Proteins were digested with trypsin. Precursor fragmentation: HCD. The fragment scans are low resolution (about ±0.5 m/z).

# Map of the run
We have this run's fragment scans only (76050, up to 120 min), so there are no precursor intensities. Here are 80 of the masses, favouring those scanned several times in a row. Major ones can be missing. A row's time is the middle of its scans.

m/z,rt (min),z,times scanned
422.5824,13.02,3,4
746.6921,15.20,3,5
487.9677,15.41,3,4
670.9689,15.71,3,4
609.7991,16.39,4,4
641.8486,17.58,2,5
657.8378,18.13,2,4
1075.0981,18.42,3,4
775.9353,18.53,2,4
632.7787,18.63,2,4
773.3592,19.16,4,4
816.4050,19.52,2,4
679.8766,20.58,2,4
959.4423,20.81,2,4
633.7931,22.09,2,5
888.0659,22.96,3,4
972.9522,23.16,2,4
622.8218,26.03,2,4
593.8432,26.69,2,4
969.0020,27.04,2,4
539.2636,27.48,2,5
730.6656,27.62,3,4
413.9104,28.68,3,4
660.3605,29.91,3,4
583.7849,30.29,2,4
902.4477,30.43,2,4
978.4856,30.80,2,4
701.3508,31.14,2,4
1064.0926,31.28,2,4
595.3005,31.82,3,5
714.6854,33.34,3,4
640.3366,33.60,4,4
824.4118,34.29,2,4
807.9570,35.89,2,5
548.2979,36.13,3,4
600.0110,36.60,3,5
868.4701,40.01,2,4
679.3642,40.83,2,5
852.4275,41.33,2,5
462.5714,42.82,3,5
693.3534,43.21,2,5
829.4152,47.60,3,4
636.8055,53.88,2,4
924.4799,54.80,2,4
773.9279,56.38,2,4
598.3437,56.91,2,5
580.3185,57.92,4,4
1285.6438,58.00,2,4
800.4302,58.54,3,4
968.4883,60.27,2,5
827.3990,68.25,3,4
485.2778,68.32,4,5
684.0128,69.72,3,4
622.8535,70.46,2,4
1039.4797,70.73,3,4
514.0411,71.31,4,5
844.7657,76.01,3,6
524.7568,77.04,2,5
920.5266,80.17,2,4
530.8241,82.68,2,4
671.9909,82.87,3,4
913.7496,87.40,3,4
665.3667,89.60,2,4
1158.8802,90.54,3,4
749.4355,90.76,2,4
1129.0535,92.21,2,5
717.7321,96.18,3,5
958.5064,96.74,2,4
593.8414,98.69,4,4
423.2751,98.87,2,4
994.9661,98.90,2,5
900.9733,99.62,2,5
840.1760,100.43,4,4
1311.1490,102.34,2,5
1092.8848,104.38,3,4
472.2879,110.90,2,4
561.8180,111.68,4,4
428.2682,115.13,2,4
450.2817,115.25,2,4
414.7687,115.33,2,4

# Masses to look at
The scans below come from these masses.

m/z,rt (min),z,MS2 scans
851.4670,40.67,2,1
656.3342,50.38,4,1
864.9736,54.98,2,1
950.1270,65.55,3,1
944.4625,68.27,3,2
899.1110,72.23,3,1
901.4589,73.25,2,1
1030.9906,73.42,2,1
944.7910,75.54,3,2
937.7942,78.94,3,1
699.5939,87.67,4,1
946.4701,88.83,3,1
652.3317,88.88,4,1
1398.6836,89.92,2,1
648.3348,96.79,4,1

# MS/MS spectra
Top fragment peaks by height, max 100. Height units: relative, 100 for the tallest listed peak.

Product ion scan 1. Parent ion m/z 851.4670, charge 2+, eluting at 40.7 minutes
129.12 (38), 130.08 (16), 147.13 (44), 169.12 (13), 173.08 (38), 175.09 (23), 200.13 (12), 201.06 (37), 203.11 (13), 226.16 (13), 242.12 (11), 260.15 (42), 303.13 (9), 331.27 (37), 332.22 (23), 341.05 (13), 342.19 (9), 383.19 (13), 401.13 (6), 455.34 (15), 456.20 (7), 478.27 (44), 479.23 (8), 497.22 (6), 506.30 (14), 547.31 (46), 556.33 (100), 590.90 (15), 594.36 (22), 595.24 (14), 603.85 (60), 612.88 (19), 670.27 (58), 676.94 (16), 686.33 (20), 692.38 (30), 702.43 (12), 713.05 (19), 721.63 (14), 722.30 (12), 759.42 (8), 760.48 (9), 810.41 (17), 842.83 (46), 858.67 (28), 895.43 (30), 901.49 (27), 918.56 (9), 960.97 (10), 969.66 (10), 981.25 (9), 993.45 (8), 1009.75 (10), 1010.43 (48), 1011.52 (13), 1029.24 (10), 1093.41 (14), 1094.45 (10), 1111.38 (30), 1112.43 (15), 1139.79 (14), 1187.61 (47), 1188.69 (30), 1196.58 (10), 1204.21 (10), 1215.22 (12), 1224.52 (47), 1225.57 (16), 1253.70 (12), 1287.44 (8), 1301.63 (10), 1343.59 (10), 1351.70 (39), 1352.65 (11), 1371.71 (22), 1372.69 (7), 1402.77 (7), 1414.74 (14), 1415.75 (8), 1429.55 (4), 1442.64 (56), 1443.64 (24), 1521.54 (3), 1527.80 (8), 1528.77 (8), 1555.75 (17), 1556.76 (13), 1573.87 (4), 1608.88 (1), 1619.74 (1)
Assignment: RQAVTNPQN[+0.9840]TLFAIK
Posterior probability: 95%
Peak annotations:
a1 129.12
y1 147.13
y2-18 242.12
y2 260.15
y3 331.27
b4 455.34
y4 478.27
y4 M+1 479.23
b5 556.33
b11^2 612.88
b6 670.27
b12^2 686.33
y6 692.38
parent-18^2 842.83
b8 895.43
b9-17 993.45
b9 1010.43
b9 M+1 1011.52
b10-18 1093.41
b10 1111.38
b10 M+1 1112.43
b11 1224.52
b11 M+1 1225.57
b12 1371.71
b12 M+1 1372.69
a13 1414.74
b13 1442.64
b13 M+1 1443.64
b14 1555.75
b14 M+1 1556.76

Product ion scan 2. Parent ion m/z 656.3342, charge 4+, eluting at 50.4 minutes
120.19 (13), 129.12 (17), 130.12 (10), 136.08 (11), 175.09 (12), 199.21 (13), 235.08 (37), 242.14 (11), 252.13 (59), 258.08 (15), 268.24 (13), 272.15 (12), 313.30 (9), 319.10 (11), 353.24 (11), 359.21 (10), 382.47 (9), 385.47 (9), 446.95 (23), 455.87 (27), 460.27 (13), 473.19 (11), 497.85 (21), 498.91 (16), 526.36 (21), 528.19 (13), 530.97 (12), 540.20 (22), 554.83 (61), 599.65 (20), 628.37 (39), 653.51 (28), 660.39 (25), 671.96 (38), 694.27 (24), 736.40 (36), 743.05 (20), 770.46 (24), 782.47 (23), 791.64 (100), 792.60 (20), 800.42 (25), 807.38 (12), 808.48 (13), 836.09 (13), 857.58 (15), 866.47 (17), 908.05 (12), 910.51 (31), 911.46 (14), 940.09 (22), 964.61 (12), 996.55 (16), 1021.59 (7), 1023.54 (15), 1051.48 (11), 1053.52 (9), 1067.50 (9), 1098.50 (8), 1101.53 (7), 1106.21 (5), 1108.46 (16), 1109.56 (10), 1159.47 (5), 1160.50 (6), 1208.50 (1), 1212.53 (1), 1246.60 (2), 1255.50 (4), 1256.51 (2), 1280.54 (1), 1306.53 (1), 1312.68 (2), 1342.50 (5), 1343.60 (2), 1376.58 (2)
Assignment: QK[+42.0470]QLLQELQESFGGPTGEHNSPR
Posterior probability: 85%
Close rivals: none of these [15%]
Peak annotations:
immonium F 120.19
y1 175.09
y2 272.15
y3 359.21
b7^2 455.87
y4 473.19
y9^2 497.85
y10^2 526.36
b4 540.20
y11^2 554.83
y12^2 628.37
b5 653.51
y13^2 671.96
y14^2 736.40
y15^2 800.42
b7 910.51
b7 M+1 911.46
b8 1023.54
y10 1051.48
y20^2 1098.50
y11 1108.46
y11 M+1 1109.56
y12 1255.50
y12 M+1 1256.51
y13 1342.50
y13 M+1 1343.60

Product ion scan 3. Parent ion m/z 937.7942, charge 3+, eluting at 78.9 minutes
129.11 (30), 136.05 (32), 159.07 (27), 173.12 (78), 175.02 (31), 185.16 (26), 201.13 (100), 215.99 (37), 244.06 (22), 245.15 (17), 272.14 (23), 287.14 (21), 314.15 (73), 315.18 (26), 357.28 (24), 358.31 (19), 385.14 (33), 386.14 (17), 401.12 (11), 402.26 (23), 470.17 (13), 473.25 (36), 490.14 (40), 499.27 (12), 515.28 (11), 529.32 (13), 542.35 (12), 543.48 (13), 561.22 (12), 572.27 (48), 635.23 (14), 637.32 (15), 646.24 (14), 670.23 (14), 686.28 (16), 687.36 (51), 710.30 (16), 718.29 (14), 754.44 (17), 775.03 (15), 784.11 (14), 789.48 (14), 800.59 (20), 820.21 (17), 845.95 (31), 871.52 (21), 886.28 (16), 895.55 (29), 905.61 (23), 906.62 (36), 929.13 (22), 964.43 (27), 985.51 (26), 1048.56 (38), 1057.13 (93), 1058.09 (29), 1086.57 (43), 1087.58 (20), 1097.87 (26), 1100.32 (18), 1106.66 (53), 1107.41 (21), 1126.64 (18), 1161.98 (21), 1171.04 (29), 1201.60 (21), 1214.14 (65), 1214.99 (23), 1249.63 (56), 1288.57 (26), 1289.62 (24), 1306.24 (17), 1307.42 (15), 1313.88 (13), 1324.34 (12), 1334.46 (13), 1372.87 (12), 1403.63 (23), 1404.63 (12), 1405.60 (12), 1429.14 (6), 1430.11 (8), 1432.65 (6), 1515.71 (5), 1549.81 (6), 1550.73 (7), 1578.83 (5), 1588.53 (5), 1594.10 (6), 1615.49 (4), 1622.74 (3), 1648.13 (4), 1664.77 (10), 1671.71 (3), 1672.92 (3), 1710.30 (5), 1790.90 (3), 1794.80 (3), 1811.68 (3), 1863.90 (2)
Assignment: SLIASQVWDM[+15.9949]NFDSDTNAIDVAVKR
Posterior probability: 99%
Peak annotations:
immonium W 159.07
a2 173.12
y1 175.02
b2 201.13
b3 314.15
b4 385.14
y3 402.26
y4 473.25
y5 572.27
y6-17 670.23
y6 687.36
y8 871.52
y16^2 906.62
y17^2 964.43
y9 985.51
y18^2 1057.13
y10 1086.57
y10 M+1 1087.58
y19^2 1106.66
y20^2 1171.04
y11 1201.60
y21^2 1214.14
y22^2 1249.63
y12 1288.57
y12 M+1 1289.62
y23^2 1306.24
y13 1403.63
y13 M+1 1404.63
y14 1550.73
y15 1664.77
y16-17 1794.80
y16 1811.68

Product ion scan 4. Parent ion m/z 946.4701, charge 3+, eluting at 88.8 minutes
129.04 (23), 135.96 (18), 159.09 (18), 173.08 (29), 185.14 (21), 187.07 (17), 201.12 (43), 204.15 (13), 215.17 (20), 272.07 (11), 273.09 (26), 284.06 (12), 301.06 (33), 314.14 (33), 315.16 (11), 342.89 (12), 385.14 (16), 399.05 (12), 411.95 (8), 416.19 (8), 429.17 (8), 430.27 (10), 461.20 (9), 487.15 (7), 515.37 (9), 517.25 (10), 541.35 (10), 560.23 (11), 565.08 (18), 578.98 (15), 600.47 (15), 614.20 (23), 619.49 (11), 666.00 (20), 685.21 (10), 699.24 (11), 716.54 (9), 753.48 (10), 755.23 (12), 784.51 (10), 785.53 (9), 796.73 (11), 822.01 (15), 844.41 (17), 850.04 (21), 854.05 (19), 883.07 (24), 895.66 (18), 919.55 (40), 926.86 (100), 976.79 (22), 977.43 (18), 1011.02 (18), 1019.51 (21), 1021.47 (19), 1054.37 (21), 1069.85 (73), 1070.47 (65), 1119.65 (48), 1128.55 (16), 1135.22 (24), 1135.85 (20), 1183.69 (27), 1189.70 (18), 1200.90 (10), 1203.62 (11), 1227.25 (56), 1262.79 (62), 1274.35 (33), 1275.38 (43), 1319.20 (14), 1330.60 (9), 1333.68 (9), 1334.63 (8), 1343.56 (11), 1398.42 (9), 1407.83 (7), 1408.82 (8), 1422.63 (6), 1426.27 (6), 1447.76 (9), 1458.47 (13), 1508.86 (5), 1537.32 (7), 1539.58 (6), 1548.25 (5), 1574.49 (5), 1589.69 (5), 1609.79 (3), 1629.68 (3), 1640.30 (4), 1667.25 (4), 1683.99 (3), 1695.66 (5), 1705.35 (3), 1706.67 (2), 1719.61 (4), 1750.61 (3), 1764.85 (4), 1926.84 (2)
Assignment: unassigned

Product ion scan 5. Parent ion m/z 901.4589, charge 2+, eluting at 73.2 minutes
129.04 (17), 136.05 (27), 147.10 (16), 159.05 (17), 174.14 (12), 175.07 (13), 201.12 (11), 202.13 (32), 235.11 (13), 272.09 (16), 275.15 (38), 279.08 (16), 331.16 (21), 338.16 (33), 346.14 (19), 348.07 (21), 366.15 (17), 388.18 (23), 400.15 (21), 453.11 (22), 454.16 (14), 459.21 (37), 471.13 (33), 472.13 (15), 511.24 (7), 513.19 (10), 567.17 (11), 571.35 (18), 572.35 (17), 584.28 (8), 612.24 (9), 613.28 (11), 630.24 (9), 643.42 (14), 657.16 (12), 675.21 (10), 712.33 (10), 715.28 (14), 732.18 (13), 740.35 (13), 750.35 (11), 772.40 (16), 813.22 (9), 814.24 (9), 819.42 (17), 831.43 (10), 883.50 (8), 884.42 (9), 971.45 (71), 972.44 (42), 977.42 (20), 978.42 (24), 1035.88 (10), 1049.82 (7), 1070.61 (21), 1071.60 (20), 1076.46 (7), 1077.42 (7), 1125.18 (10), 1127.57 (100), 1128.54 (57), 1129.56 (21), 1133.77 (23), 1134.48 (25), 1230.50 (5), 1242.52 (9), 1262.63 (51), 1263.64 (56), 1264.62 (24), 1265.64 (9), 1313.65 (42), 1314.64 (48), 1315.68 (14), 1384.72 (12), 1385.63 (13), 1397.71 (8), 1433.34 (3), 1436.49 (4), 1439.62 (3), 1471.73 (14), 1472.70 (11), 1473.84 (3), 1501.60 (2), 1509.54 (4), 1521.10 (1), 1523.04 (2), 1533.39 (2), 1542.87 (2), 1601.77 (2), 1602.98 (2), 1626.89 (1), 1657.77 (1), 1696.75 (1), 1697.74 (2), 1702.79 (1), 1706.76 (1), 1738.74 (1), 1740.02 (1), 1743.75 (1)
Assignment: no confident match

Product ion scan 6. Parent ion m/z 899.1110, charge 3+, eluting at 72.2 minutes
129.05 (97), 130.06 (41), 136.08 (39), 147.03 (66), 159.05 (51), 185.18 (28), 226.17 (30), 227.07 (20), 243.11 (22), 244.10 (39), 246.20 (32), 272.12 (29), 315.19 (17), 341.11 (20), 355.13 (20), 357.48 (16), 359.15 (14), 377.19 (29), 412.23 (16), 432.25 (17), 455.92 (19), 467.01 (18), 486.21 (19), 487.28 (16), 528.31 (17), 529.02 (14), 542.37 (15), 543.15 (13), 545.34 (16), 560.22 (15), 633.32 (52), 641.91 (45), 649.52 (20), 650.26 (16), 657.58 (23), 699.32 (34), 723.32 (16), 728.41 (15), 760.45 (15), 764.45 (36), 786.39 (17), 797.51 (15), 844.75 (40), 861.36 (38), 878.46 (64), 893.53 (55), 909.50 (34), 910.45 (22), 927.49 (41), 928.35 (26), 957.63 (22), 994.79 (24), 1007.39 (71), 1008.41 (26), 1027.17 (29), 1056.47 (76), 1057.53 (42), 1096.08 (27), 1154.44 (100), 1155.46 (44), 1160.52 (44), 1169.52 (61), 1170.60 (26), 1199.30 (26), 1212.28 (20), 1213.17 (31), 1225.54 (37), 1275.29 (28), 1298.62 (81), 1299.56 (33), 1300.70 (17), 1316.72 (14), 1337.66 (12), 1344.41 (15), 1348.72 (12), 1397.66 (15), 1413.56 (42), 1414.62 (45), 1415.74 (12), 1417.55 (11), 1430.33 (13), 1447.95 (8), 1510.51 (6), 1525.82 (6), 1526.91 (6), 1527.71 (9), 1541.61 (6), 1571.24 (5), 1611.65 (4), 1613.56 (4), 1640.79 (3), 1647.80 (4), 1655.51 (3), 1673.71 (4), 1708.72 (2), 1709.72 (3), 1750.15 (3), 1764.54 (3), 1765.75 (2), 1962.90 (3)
Assignment: DGVSVAREIELEDKFENMGAQMVK
Posterior probability: 99%
Peak annotations:
y1-18 129.05
y1 147.03
a3 244.10
y2 246.20
b3 272.12
b4-18 341.11
b4 or y3-18 359.15
y3 377.19
b10^2 or b6 529.02
y6 633.32
y11^2 641.91
b12^2 650.26
y12^2 699.32
y18^3 723.32
y7 764.45
a8 786.39
b15^2 844.75
y8 878.46
b16^2 909.50
b9 927.49
b9 M+1 928.35
b17-18^2 957.63
y9 1007.39
y9 M+1 1008.41
b10 1056.47
b10 M+1 1057.53
b20^2 1096.08
y10 1154.44
y10 M+1 1155.46
b21^2 1160.52
b11 1169.52
b11 M+1 1170.60
b22^2 1225.54
b23^2 1275.29
b12 1298.62
b12 M+1 1299.56
y12 1397.66
b13 1413.56
b13 M+1 1414.62
b14 1541.61

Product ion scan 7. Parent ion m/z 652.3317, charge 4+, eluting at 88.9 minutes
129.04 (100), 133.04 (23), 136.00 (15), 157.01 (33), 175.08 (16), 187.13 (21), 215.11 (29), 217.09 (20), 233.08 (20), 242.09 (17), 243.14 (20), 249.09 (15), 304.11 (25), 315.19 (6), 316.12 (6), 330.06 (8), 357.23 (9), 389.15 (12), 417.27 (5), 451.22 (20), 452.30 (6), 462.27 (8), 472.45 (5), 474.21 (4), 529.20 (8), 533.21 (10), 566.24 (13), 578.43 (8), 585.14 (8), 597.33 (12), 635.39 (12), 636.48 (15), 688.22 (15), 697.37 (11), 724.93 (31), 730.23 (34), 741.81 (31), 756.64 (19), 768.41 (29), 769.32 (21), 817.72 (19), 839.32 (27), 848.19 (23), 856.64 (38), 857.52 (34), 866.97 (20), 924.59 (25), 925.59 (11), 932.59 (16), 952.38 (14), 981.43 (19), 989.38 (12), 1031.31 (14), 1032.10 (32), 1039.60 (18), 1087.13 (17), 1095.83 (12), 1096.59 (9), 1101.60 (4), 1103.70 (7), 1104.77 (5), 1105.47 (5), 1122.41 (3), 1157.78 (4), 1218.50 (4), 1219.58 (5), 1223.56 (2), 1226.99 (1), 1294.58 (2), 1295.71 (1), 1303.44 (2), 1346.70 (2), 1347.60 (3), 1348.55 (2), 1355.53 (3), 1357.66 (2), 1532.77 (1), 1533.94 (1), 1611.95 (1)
Assignment: GVM[+15.9949]LQTLDSLWKEHLAAMDYLR
Posterior probability: 99%
Peak annotations:
a2 129.04
immonium Y 136.00
b2 157.01
y1 175.08
b3 304.11
a4 389.15
b4 417.27
y3 451.22
y3 M+1 452.30
y4 566.24
y14^3 578.43
y17^3 688.22
y5 697.37
y6 768.41
y20^3 817.72
y7 839.32
y14^2 866.97
y15^2 924.59
y8 952.38
y16^2 981.43
y17^2 1031.31
y18^2 1095.83
y10 1218.50
y11 1346.70
y12 1532.77
y12 M+1 1533.94

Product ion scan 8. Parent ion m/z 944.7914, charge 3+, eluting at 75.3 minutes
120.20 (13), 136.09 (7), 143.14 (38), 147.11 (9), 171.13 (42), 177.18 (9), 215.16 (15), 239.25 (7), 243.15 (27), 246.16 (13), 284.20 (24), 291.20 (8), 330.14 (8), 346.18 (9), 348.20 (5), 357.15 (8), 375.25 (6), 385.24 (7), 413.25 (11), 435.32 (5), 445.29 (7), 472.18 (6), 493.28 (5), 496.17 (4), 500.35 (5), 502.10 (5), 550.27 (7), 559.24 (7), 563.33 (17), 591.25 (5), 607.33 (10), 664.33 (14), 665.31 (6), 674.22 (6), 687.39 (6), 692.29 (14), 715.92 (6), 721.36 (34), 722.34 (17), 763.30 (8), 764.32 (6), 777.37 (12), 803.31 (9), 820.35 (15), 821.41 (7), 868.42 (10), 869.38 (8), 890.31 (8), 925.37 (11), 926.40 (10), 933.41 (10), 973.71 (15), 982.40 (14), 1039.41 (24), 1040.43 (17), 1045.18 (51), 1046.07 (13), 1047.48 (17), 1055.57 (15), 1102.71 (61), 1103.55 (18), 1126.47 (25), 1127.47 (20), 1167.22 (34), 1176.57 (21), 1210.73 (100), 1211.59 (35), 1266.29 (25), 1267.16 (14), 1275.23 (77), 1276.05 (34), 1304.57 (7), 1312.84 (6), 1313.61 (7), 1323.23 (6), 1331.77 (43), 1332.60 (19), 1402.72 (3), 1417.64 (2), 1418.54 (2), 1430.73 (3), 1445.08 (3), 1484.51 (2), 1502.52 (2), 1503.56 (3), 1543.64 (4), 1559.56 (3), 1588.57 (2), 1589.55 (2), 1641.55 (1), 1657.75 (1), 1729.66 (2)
Assignment: AVIESEN[+0.9840]SAERDQLLENLQEGMEVK
Posterior probability: 80%
Close rivals: AVIESENSAERDQ[+0.9840]LLENLQEGMEVK [15%]
Too few site-determining ions to place the modification firmly.
Peak annotations, taking the likeliest candidate:
a2 143.14
y1 147.11
b2 171.13
y2 246.16
b3 284.20
y3-18 357.15
y3 375.25
a4 385.24
b4 413.25
b5 500.35
y5 563.33
y6 692.29
b13^2 715.92
b14-18^2 763.30
y7-17 or a8 803.31
y7 820.35
y7 M+1 821.41
y8 933.41
y18^2 1045.18
y9 1047.48
y19^2 1102.71
b20-18^2 1126.47
y20^2 1167.22
y10 1176.57
y21^2 1210.73
y22-18^2 1266.29
y22^2 1275.23
y23^2 1331.77
y12 1402.72
b13 1430.73
b14 1543.64

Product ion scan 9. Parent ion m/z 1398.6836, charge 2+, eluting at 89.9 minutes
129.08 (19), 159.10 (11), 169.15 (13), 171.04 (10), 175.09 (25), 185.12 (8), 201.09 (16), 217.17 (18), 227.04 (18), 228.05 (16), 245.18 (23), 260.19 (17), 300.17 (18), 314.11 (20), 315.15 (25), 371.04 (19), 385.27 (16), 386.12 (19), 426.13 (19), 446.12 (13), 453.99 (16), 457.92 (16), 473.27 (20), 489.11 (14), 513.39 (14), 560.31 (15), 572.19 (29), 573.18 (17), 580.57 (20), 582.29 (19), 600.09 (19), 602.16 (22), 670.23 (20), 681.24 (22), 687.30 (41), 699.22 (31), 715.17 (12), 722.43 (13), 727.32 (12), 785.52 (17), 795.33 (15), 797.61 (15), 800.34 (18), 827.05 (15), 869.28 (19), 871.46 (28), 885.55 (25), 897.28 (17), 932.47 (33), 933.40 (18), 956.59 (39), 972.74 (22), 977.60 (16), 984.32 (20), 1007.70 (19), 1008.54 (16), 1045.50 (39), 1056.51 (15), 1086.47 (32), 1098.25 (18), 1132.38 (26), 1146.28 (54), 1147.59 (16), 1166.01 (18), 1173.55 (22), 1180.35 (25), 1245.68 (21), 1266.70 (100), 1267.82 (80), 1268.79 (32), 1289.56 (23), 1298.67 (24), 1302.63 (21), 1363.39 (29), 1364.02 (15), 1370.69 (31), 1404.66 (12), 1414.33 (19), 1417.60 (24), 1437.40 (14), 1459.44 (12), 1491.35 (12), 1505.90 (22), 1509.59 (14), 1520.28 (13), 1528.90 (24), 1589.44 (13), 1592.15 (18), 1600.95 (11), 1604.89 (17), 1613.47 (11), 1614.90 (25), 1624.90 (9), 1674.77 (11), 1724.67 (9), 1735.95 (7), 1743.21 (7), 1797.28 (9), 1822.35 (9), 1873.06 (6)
Relative to scan 3, the neutral mass is about 15.01 Da lighter. Recurring here: scan 3's b2, b3, b4, y1, y4, y6 and y8. Moved by the same mass, divided by the ion's charge: that scan's y17^2 to 956.59, y23^2 to 1298.67.
Assignment: SLIASQVWDMNFDSDTN[+0.9840]AIDVAVKR
Posterior probability: 65%
Close rivals: none of these [35%]
Peak annotations:
immonium W 159.10
y1 175.09
b2 201.09
b3 314.11
b4 385.27
y4 473.27
y5 or a6 572.19
b6-18 582.29
b6 600.09
y6-17 670.23
b7-18 681.24
y6 687.30
b7 699.22
y7 800.34
y8 871.46
b8 885.55
y17^2 956.59
b11 1245.68
y12 1289.56
y23^2 1298.67
y13 1404.66

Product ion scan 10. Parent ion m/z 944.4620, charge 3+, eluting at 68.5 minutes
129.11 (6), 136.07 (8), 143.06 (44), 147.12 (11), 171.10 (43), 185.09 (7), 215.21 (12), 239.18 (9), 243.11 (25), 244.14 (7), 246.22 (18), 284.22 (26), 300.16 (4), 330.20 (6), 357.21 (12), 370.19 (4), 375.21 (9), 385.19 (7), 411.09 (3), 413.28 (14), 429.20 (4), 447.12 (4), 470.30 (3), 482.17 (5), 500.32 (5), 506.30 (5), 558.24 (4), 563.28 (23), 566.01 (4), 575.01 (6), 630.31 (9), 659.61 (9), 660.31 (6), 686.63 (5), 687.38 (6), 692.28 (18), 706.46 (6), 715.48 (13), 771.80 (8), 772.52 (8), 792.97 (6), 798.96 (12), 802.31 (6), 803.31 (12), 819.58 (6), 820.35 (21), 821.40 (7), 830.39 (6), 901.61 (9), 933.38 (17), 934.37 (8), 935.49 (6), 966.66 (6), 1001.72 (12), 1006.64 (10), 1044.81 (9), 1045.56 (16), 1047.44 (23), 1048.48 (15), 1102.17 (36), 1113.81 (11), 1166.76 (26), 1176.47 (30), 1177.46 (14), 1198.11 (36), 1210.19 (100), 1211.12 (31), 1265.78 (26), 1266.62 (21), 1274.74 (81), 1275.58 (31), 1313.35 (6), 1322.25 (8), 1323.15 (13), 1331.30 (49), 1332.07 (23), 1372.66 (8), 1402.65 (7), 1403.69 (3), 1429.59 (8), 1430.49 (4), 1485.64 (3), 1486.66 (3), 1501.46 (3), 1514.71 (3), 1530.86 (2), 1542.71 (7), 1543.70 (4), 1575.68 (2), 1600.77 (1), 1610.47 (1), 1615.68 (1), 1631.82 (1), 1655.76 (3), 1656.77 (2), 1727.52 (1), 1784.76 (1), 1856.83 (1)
Assignment: AVIESENSAERDQLLENLQEGMEVK
Posterior probability: 99%
Peak annotations:
y1-18 129.11
a2 143.06
y1 147.12
b2 171.10
y2 246.22
b3 284.22
y3-18 357.21
y3 375.21
a4 385.19
b4 413.28
b5-18 482.17
b5 500.32
y4 506.30
y5 563.28
y6 692.28
b13-18^2 706.46
b13^2 715.48
b14^2 771.80
y7-17 803.31
y7 820.35
y7 M+1 821.40
b8 830.39
y15^2 901.61
y8 933.38
y8 M+1 934.37
y17^2 1001.72
b18^2 1006.64
y18^2 1044.81
y9 1047.44
y9 M+1 1048.48
y19^2 1102.17
y20^2 1166.76
y10 1176.47
y10 M+1 1177.46
y21^2 1210.19
y22-18^2 1265.78
y22^2 1274.74
y23-18^2 1322.25
y23^2 1331.30
y12 1402.65
y12 M+1 1403.69
b13 1429.59
b13 M+1 1430.49
y13 1530.86
b14 1542.71
b14 M+1 1543.70
b15 1655.76
b15 M+1 1656.77
b16 1784.76

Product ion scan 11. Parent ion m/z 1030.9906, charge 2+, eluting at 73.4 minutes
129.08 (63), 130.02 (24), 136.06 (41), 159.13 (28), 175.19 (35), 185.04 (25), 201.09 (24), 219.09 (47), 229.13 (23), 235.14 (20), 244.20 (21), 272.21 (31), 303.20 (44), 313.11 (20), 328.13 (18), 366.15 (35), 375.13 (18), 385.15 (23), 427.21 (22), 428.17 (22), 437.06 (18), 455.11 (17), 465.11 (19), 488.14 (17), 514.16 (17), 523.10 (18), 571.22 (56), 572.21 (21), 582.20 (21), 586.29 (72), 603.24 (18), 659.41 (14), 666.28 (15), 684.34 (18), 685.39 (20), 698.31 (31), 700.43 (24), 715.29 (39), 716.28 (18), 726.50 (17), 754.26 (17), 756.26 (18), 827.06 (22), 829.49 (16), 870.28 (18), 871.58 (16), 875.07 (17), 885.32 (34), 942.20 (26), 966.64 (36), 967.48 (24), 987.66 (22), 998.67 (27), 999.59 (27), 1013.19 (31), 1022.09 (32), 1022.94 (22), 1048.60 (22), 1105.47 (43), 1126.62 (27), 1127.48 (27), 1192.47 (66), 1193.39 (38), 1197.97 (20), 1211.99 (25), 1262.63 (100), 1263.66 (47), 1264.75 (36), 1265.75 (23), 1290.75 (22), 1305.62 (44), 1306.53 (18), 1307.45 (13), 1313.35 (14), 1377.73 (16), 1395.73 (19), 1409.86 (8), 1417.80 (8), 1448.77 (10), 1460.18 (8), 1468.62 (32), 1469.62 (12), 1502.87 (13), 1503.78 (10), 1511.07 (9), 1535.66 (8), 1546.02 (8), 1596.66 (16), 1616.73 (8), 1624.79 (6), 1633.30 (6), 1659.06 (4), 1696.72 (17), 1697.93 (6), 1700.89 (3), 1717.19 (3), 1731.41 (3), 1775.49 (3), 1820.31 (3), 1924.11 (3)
Assignment: M[+15.9949]AFVQYLSGYAVEPADQR
Posterior probability: 99%
Peak annotations:
immonium Y 136.06
y1 175.19
b2-18 201.09
b2 219.09
y2 303.20
b3 366.15
b4 465.11
y5 586.29
y6-17 698.31
y6 715.29
y6 M+1 716.28
b6 756.26
y8 885.32
parent-18^2 1022.09
y9 1048.60
y10 1105.47
y11 1192.47
y11 M+1 1193.39
y12 1305.62
y12 M+1 1306.53
y13 1468.62
y13 M+1 1469.62
y14 1596.66

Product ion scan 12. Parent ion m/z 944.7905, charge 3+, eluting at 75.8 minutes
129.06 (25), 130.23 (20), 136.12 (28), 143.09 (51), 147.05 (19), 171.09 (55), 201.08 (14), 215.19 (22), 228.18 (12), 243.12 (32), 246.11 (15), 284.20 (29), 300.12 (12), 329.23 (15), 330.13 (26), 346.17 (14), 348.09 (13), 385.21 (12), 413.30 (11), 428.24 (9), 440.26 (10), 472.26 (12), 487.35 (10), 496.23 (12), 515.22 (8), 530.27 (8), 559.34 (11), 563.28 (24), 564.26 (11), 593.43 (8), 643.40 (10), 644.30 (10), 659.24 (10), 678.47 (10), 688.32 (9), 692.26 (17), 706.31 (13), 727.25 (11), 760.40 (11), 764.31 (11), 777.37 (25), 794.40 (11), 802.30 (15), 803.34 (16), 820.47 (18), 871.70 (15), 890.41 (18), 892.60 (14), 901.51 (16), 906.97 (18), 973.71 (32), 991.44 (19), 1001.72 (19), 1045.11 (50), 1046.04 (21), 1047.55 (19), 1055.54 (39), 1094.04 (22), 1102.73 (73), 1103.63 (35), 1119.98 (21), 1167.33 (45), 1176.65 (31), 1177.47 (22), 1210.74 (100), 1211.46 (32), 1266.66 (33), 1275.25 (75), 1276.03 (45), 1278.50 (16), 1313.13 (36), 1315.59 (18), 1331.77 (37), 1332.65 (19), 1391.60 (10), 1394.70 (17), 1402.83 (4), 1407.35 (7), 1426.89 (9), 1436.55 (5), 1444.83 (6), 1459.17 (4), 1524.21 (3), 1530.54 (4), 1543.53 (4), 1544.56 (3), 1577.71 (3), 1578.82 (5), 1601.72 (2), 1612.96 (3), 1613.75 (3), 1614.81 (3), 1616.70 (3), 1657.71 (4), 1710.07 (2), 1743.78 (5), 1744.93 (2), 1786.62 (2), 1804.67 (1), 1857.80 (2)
Relative to scan 10, this peptide measures about 0.99 Da heavier. The peaks in common include that scan's y9, y10, y12, y13, y15^2, y17^2, y18^2 and y23^2.
Assignment: AVIESEN[+0.9840]SAERDQLLENLQEGMEVK
Posterior probability: 90%
Peak annotations:
y1-18 129.06
a2 143.09
y1 147.05
b2 171.09
y2-18 228.18
y2 246.11
b3 284.20
a4 385.21
b4 413.30
a5 472.26
y5 563.28
y5 M+1 564.26
y6 692.26
b7-17 727.25
y7-18 802.30
y7-17 or a8 803.34
y7 820.47
y15-18^2 892.60
y15^2 901.51
y17^2 1001.72
y18^2 1045.11
y9 1047.55
y19^2 1102.73
y20^2 1167.33
y10 1176.65
y10 M+1 1177.47
y21^2 1210.74
y22^2 1275.25
y23^2 1331.77
y12 1402.83
y13 1530.54
b14 1543.53
b14 M+1 1544.56

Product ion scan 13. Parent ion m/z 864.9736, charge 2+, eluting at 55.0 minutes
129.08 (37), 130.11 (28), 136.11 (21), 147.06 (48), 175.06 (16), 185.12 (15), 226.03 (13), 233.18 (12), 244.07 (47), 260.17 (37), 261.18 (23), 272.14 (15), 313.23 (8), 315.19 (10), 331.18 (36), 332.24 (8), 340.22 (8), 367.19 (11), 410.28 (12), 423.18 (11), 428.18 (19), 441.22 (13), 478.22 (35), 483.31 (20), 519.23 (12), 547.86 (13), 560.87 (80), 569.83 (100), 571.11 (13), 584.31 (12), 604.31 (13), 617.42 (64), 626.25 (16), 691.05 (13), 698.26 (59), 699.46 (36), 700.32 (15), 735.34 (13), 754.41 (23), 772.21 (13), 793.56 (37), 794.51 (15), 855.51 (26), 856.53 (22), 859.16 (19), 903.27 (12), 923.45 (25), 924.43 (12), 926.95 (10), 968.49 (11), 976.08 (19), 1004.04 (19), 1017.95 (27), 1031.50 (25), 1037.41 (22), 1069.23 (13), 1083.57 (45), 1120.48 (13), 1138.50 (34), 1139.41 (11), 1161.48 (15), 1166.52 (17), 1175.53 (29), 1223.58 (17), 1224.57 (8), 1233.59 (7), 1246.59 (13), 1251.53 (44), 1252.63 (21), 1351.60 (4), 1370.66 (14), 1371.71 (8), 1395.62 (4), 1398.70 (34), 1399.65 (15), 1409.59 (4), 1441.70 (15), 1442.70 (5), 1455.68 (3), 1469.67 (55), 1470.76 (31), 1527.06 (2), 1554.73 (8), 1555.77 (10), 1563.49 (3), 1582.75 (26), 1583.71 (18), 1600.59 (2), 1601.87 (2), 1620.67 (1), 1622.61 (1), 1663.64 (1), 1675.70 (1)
Assignment: no reliable match

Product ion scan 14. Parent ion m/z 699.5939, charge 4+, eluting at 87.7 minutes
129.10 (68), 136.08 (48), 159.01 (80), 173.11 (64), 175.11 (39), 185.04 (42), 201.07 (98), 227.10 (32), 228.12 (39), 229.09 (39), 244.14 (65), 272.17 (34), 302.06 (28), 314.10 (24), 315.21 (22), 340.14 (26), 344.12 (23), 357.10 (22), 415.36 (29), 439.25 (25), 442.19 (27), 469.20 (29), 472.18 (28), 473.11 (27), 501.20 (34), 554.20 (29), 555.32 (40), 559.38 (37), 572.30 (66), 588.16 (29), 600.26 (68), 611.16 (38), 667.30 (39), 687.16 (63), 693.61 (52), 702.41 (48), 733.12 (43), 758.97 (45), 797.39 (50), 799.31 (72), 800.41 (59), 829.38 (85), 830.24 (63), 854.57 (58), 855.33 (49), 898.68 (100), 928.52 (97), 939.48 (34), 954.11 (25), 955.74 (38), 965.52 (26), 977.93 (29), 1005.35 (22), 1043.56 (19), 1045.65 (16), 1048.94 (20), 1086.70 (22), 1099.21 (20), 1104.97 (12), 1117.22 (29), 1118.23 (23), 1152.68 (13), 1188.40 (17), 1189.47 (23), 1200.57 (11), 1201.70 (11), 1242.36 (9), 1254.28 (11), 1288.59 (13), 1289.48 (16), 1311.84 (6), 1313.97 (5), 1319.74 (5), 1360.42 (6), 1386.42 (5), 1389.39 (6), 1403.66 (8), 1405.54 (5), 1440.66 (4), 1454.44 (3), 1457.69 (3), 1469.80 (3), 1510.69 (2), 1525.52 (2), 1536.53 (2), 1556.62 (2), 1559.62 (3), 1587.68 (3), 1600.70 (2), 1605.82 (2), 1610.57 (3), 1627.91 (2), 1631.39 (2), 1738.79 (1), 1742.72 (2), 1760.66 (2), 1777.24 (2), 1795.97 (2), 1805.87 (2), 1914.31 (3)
Against scan 3, this peptide measures about 16.01 Da lighter. Recurring here: that scan's b2, b3, y1, y5, y6, y10, y12 and y13. Moved by the same mass, divided by the ion's charge: that scan's y16 to 1795.97, y16^2 to 898.68, y18^2 to 1048.94.
Assignment: SLIASQVWDMNFDSDTNAIDVAVKR
Posterior probability: 99%
Peak annotations:
immonium W 159.01
a2 173.11
y1 175.11
b2 201.07
b3 314.10
y6^2 344.12
a4 357.10
b5 472.18
y5 572.30
b6 600.26
y6 687.16
y13^2 702.41
y7 800.41
y16^2 898.68
b17-18^2 954.11
y17^2 955.74
y18^2 1048.94
y10 1086.70
b22-18^2 1188.40
y12 1288.59
y13 1403.66
y16 1795.97

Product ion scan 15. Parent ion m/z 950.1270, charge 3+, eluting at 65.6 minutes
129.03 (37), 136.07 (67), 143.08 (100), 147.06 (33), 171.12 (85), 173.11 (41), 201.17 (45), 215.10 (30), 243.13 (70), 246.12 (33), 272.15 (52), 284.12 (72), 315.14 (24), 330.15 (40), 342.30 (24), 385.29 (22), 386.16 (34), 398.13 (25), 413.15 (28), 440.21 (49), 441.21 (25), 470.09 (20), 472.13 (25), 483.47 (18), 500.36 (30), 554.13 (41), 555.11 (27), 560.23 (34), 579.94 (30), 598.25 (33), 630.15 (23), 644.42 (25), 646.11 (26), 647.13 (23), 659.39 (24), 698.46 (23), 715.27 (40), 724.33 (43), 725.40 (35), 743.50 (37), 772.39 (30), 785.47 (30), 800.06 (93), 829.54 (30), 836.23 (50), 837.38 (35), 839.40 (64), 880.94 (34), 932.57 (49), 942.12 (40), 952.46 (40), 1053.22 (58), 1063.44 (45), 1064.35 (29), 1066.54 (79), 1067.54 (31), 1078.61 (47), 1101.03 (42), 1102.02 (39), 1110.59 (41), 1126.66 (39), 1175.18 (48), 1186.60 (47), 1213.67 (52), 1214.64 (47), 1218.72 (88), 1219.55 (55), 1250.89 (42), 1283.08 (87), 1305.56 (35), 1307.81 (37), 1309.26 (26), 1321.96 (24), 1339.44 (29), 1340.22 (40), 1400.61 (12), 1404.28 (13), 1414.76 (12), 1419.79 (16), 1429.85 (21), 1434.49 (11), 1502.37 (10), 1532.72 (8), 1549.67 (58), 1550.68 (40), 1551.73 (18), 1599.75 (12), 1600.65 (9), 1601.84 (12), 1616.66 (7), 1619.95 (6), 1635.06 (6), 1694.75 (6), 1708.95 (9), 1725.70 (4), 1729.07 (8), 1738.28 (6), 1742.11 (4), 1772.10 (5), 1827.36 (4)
Assignment: AVIESEN[+0.9840]SAERDQLLENLQEGM[+15.9949]EVK
Posterior probability: 15%
Close rivals: AVIESENSAERDQLLEN[+0.9840]LQEGM[+15.9949]EVK [15%]; AVIESENSAERDQLLENLQ[+0.9840]EGM[+15.9949]EVK [15%]; AVIESENSAERDQ[+0.9840]LLENLQEGM[+15.9949]EVK [5%]; none of these [50%]
Too few site-determining ions to place the modification firmly.
Peak annotations, taking the likeliest candidate:
y1-18 129.03
a2 143.08
y1 147.06
b2 171.12
y2 246.12
b3 284.12
b6^2 315.14
b4 413.15
a5 472.13
b5 500.36
b14^2 772.39
y7 836.23
y18^2 1053.22
y9 1063.44
y9 M+1 1064.35
y19^2 1110.59
y20^2 1175.18
y21^2 1218.72
y22^2 1283.08
y11 1305.56
y23^2 1339.44
y12-18 1400.61

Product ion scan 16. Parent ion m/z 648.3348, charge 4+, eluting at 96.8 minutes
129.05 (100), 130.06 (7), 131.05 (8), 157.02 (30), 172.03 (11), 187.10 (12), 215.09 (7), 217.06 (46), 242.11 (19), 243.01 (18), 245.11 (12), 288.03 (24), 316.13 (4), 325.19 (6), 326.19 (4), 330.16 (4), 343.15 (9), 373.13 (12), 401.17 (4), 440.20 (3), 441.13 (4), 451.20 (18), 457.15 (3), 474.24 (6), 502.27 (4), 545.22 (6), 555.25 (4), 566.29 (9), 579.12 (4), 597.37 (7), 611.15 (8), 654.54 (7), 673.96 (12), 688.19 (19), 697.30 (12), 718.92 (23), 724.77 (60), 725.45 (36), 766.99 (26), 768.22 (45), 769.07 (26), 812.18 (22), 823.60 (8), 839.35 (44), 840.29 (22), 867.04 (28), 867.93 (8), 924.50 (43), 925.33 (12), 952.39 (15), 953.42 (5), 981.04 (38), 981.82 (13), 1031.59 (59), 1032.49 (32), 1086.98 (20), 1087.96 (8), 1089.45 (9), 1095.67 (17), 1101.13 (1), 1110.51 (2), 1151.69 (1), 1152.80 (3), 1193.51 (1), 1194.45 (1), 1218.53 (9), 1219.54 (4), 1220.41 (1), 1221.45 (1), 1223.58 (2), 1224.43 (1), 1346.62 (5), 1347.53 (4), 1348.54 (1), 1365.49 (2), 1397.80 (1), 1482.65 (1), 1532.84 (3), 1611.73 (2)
Relative to scan 7, the neutral mass is about 15.99 Da lighter. Recurring here: that scan's y11, y12, y14^2, y15^2, y16^2, y17^2, y17^3 and y18^2. Moved by the same mass, divided by the ion's charge: that scan's b4 to 401.17, y20^3 to 812.18.
Assignment: GVMLQTLDSLWKEHLAAMDYLR
Posterior probability: 99%
Peak annotations:
a2 129.05
b2 157.02
b3 or y2 288.03
a4 373.13
b4 401.17
y3 451.20
y9^2 545.22
y4 566.29
y16^3 654.54
y11^2 673.96
y17^3 688.19
y5 697.30
y12^2 766.99
y6 768.22
y6 M+1 769.07
y20^3 812.18
y13^2 823.60
y7 839.35
y14^2 867.04
y15^2 924.50
y8 952.39
y8 M+1 953.42
y16^2 981.04
y17^2 1031.59
y18-17^2 or y18-18^2 1086.98
y9 1089.45
y18^2 1095.67
y10 1218.53
y10 M+1 1219.54
y11 1346.62
y11 M+1 1347.53
y12 1532.84

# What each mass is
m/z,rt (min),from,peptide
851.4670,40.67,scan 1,RQAVTNPQN[+0.9840]TLFAIK
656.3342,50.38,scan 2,QK[+42.0470]QLLQELQESFGGPTGEHNSPR
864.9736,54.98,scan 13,unknown
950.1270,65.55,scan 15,AVIESEN[+0.9840]SAERDQLLENLQEGM[+15.9949]EVK (only a guess)
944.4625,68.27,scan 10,AVIESENSAERDQLLENLQEGMEVK
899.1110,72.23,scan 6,DGVSVAREIELEDKFENMGAQMVK
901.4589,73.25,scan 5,unknown
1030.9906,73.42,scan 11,M[+15.9949]AFVQYLSGYAVEPADQR
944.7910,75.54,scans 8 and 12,AVIESEN[+0.9840]SAERDQLLENLQEGMEVK
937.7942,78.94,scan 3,SLIASQVWDM[+15.9949]NFDSDTNAIDVAVKR
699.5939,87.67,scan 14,SLIASQVWDMNFDSDTNAIDVAVKR
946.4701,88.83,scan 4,unknown
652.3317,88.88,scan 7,GVM[+15.9949]LQTLDSLWKEHLAAMDYLR
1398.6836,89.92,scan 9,SLIASQVWDMNFDSDTN[+0.9840]AIDVAVKR (uncertain)
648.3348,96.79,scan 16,GVMLQTLDSLWKEHLAAMDYLR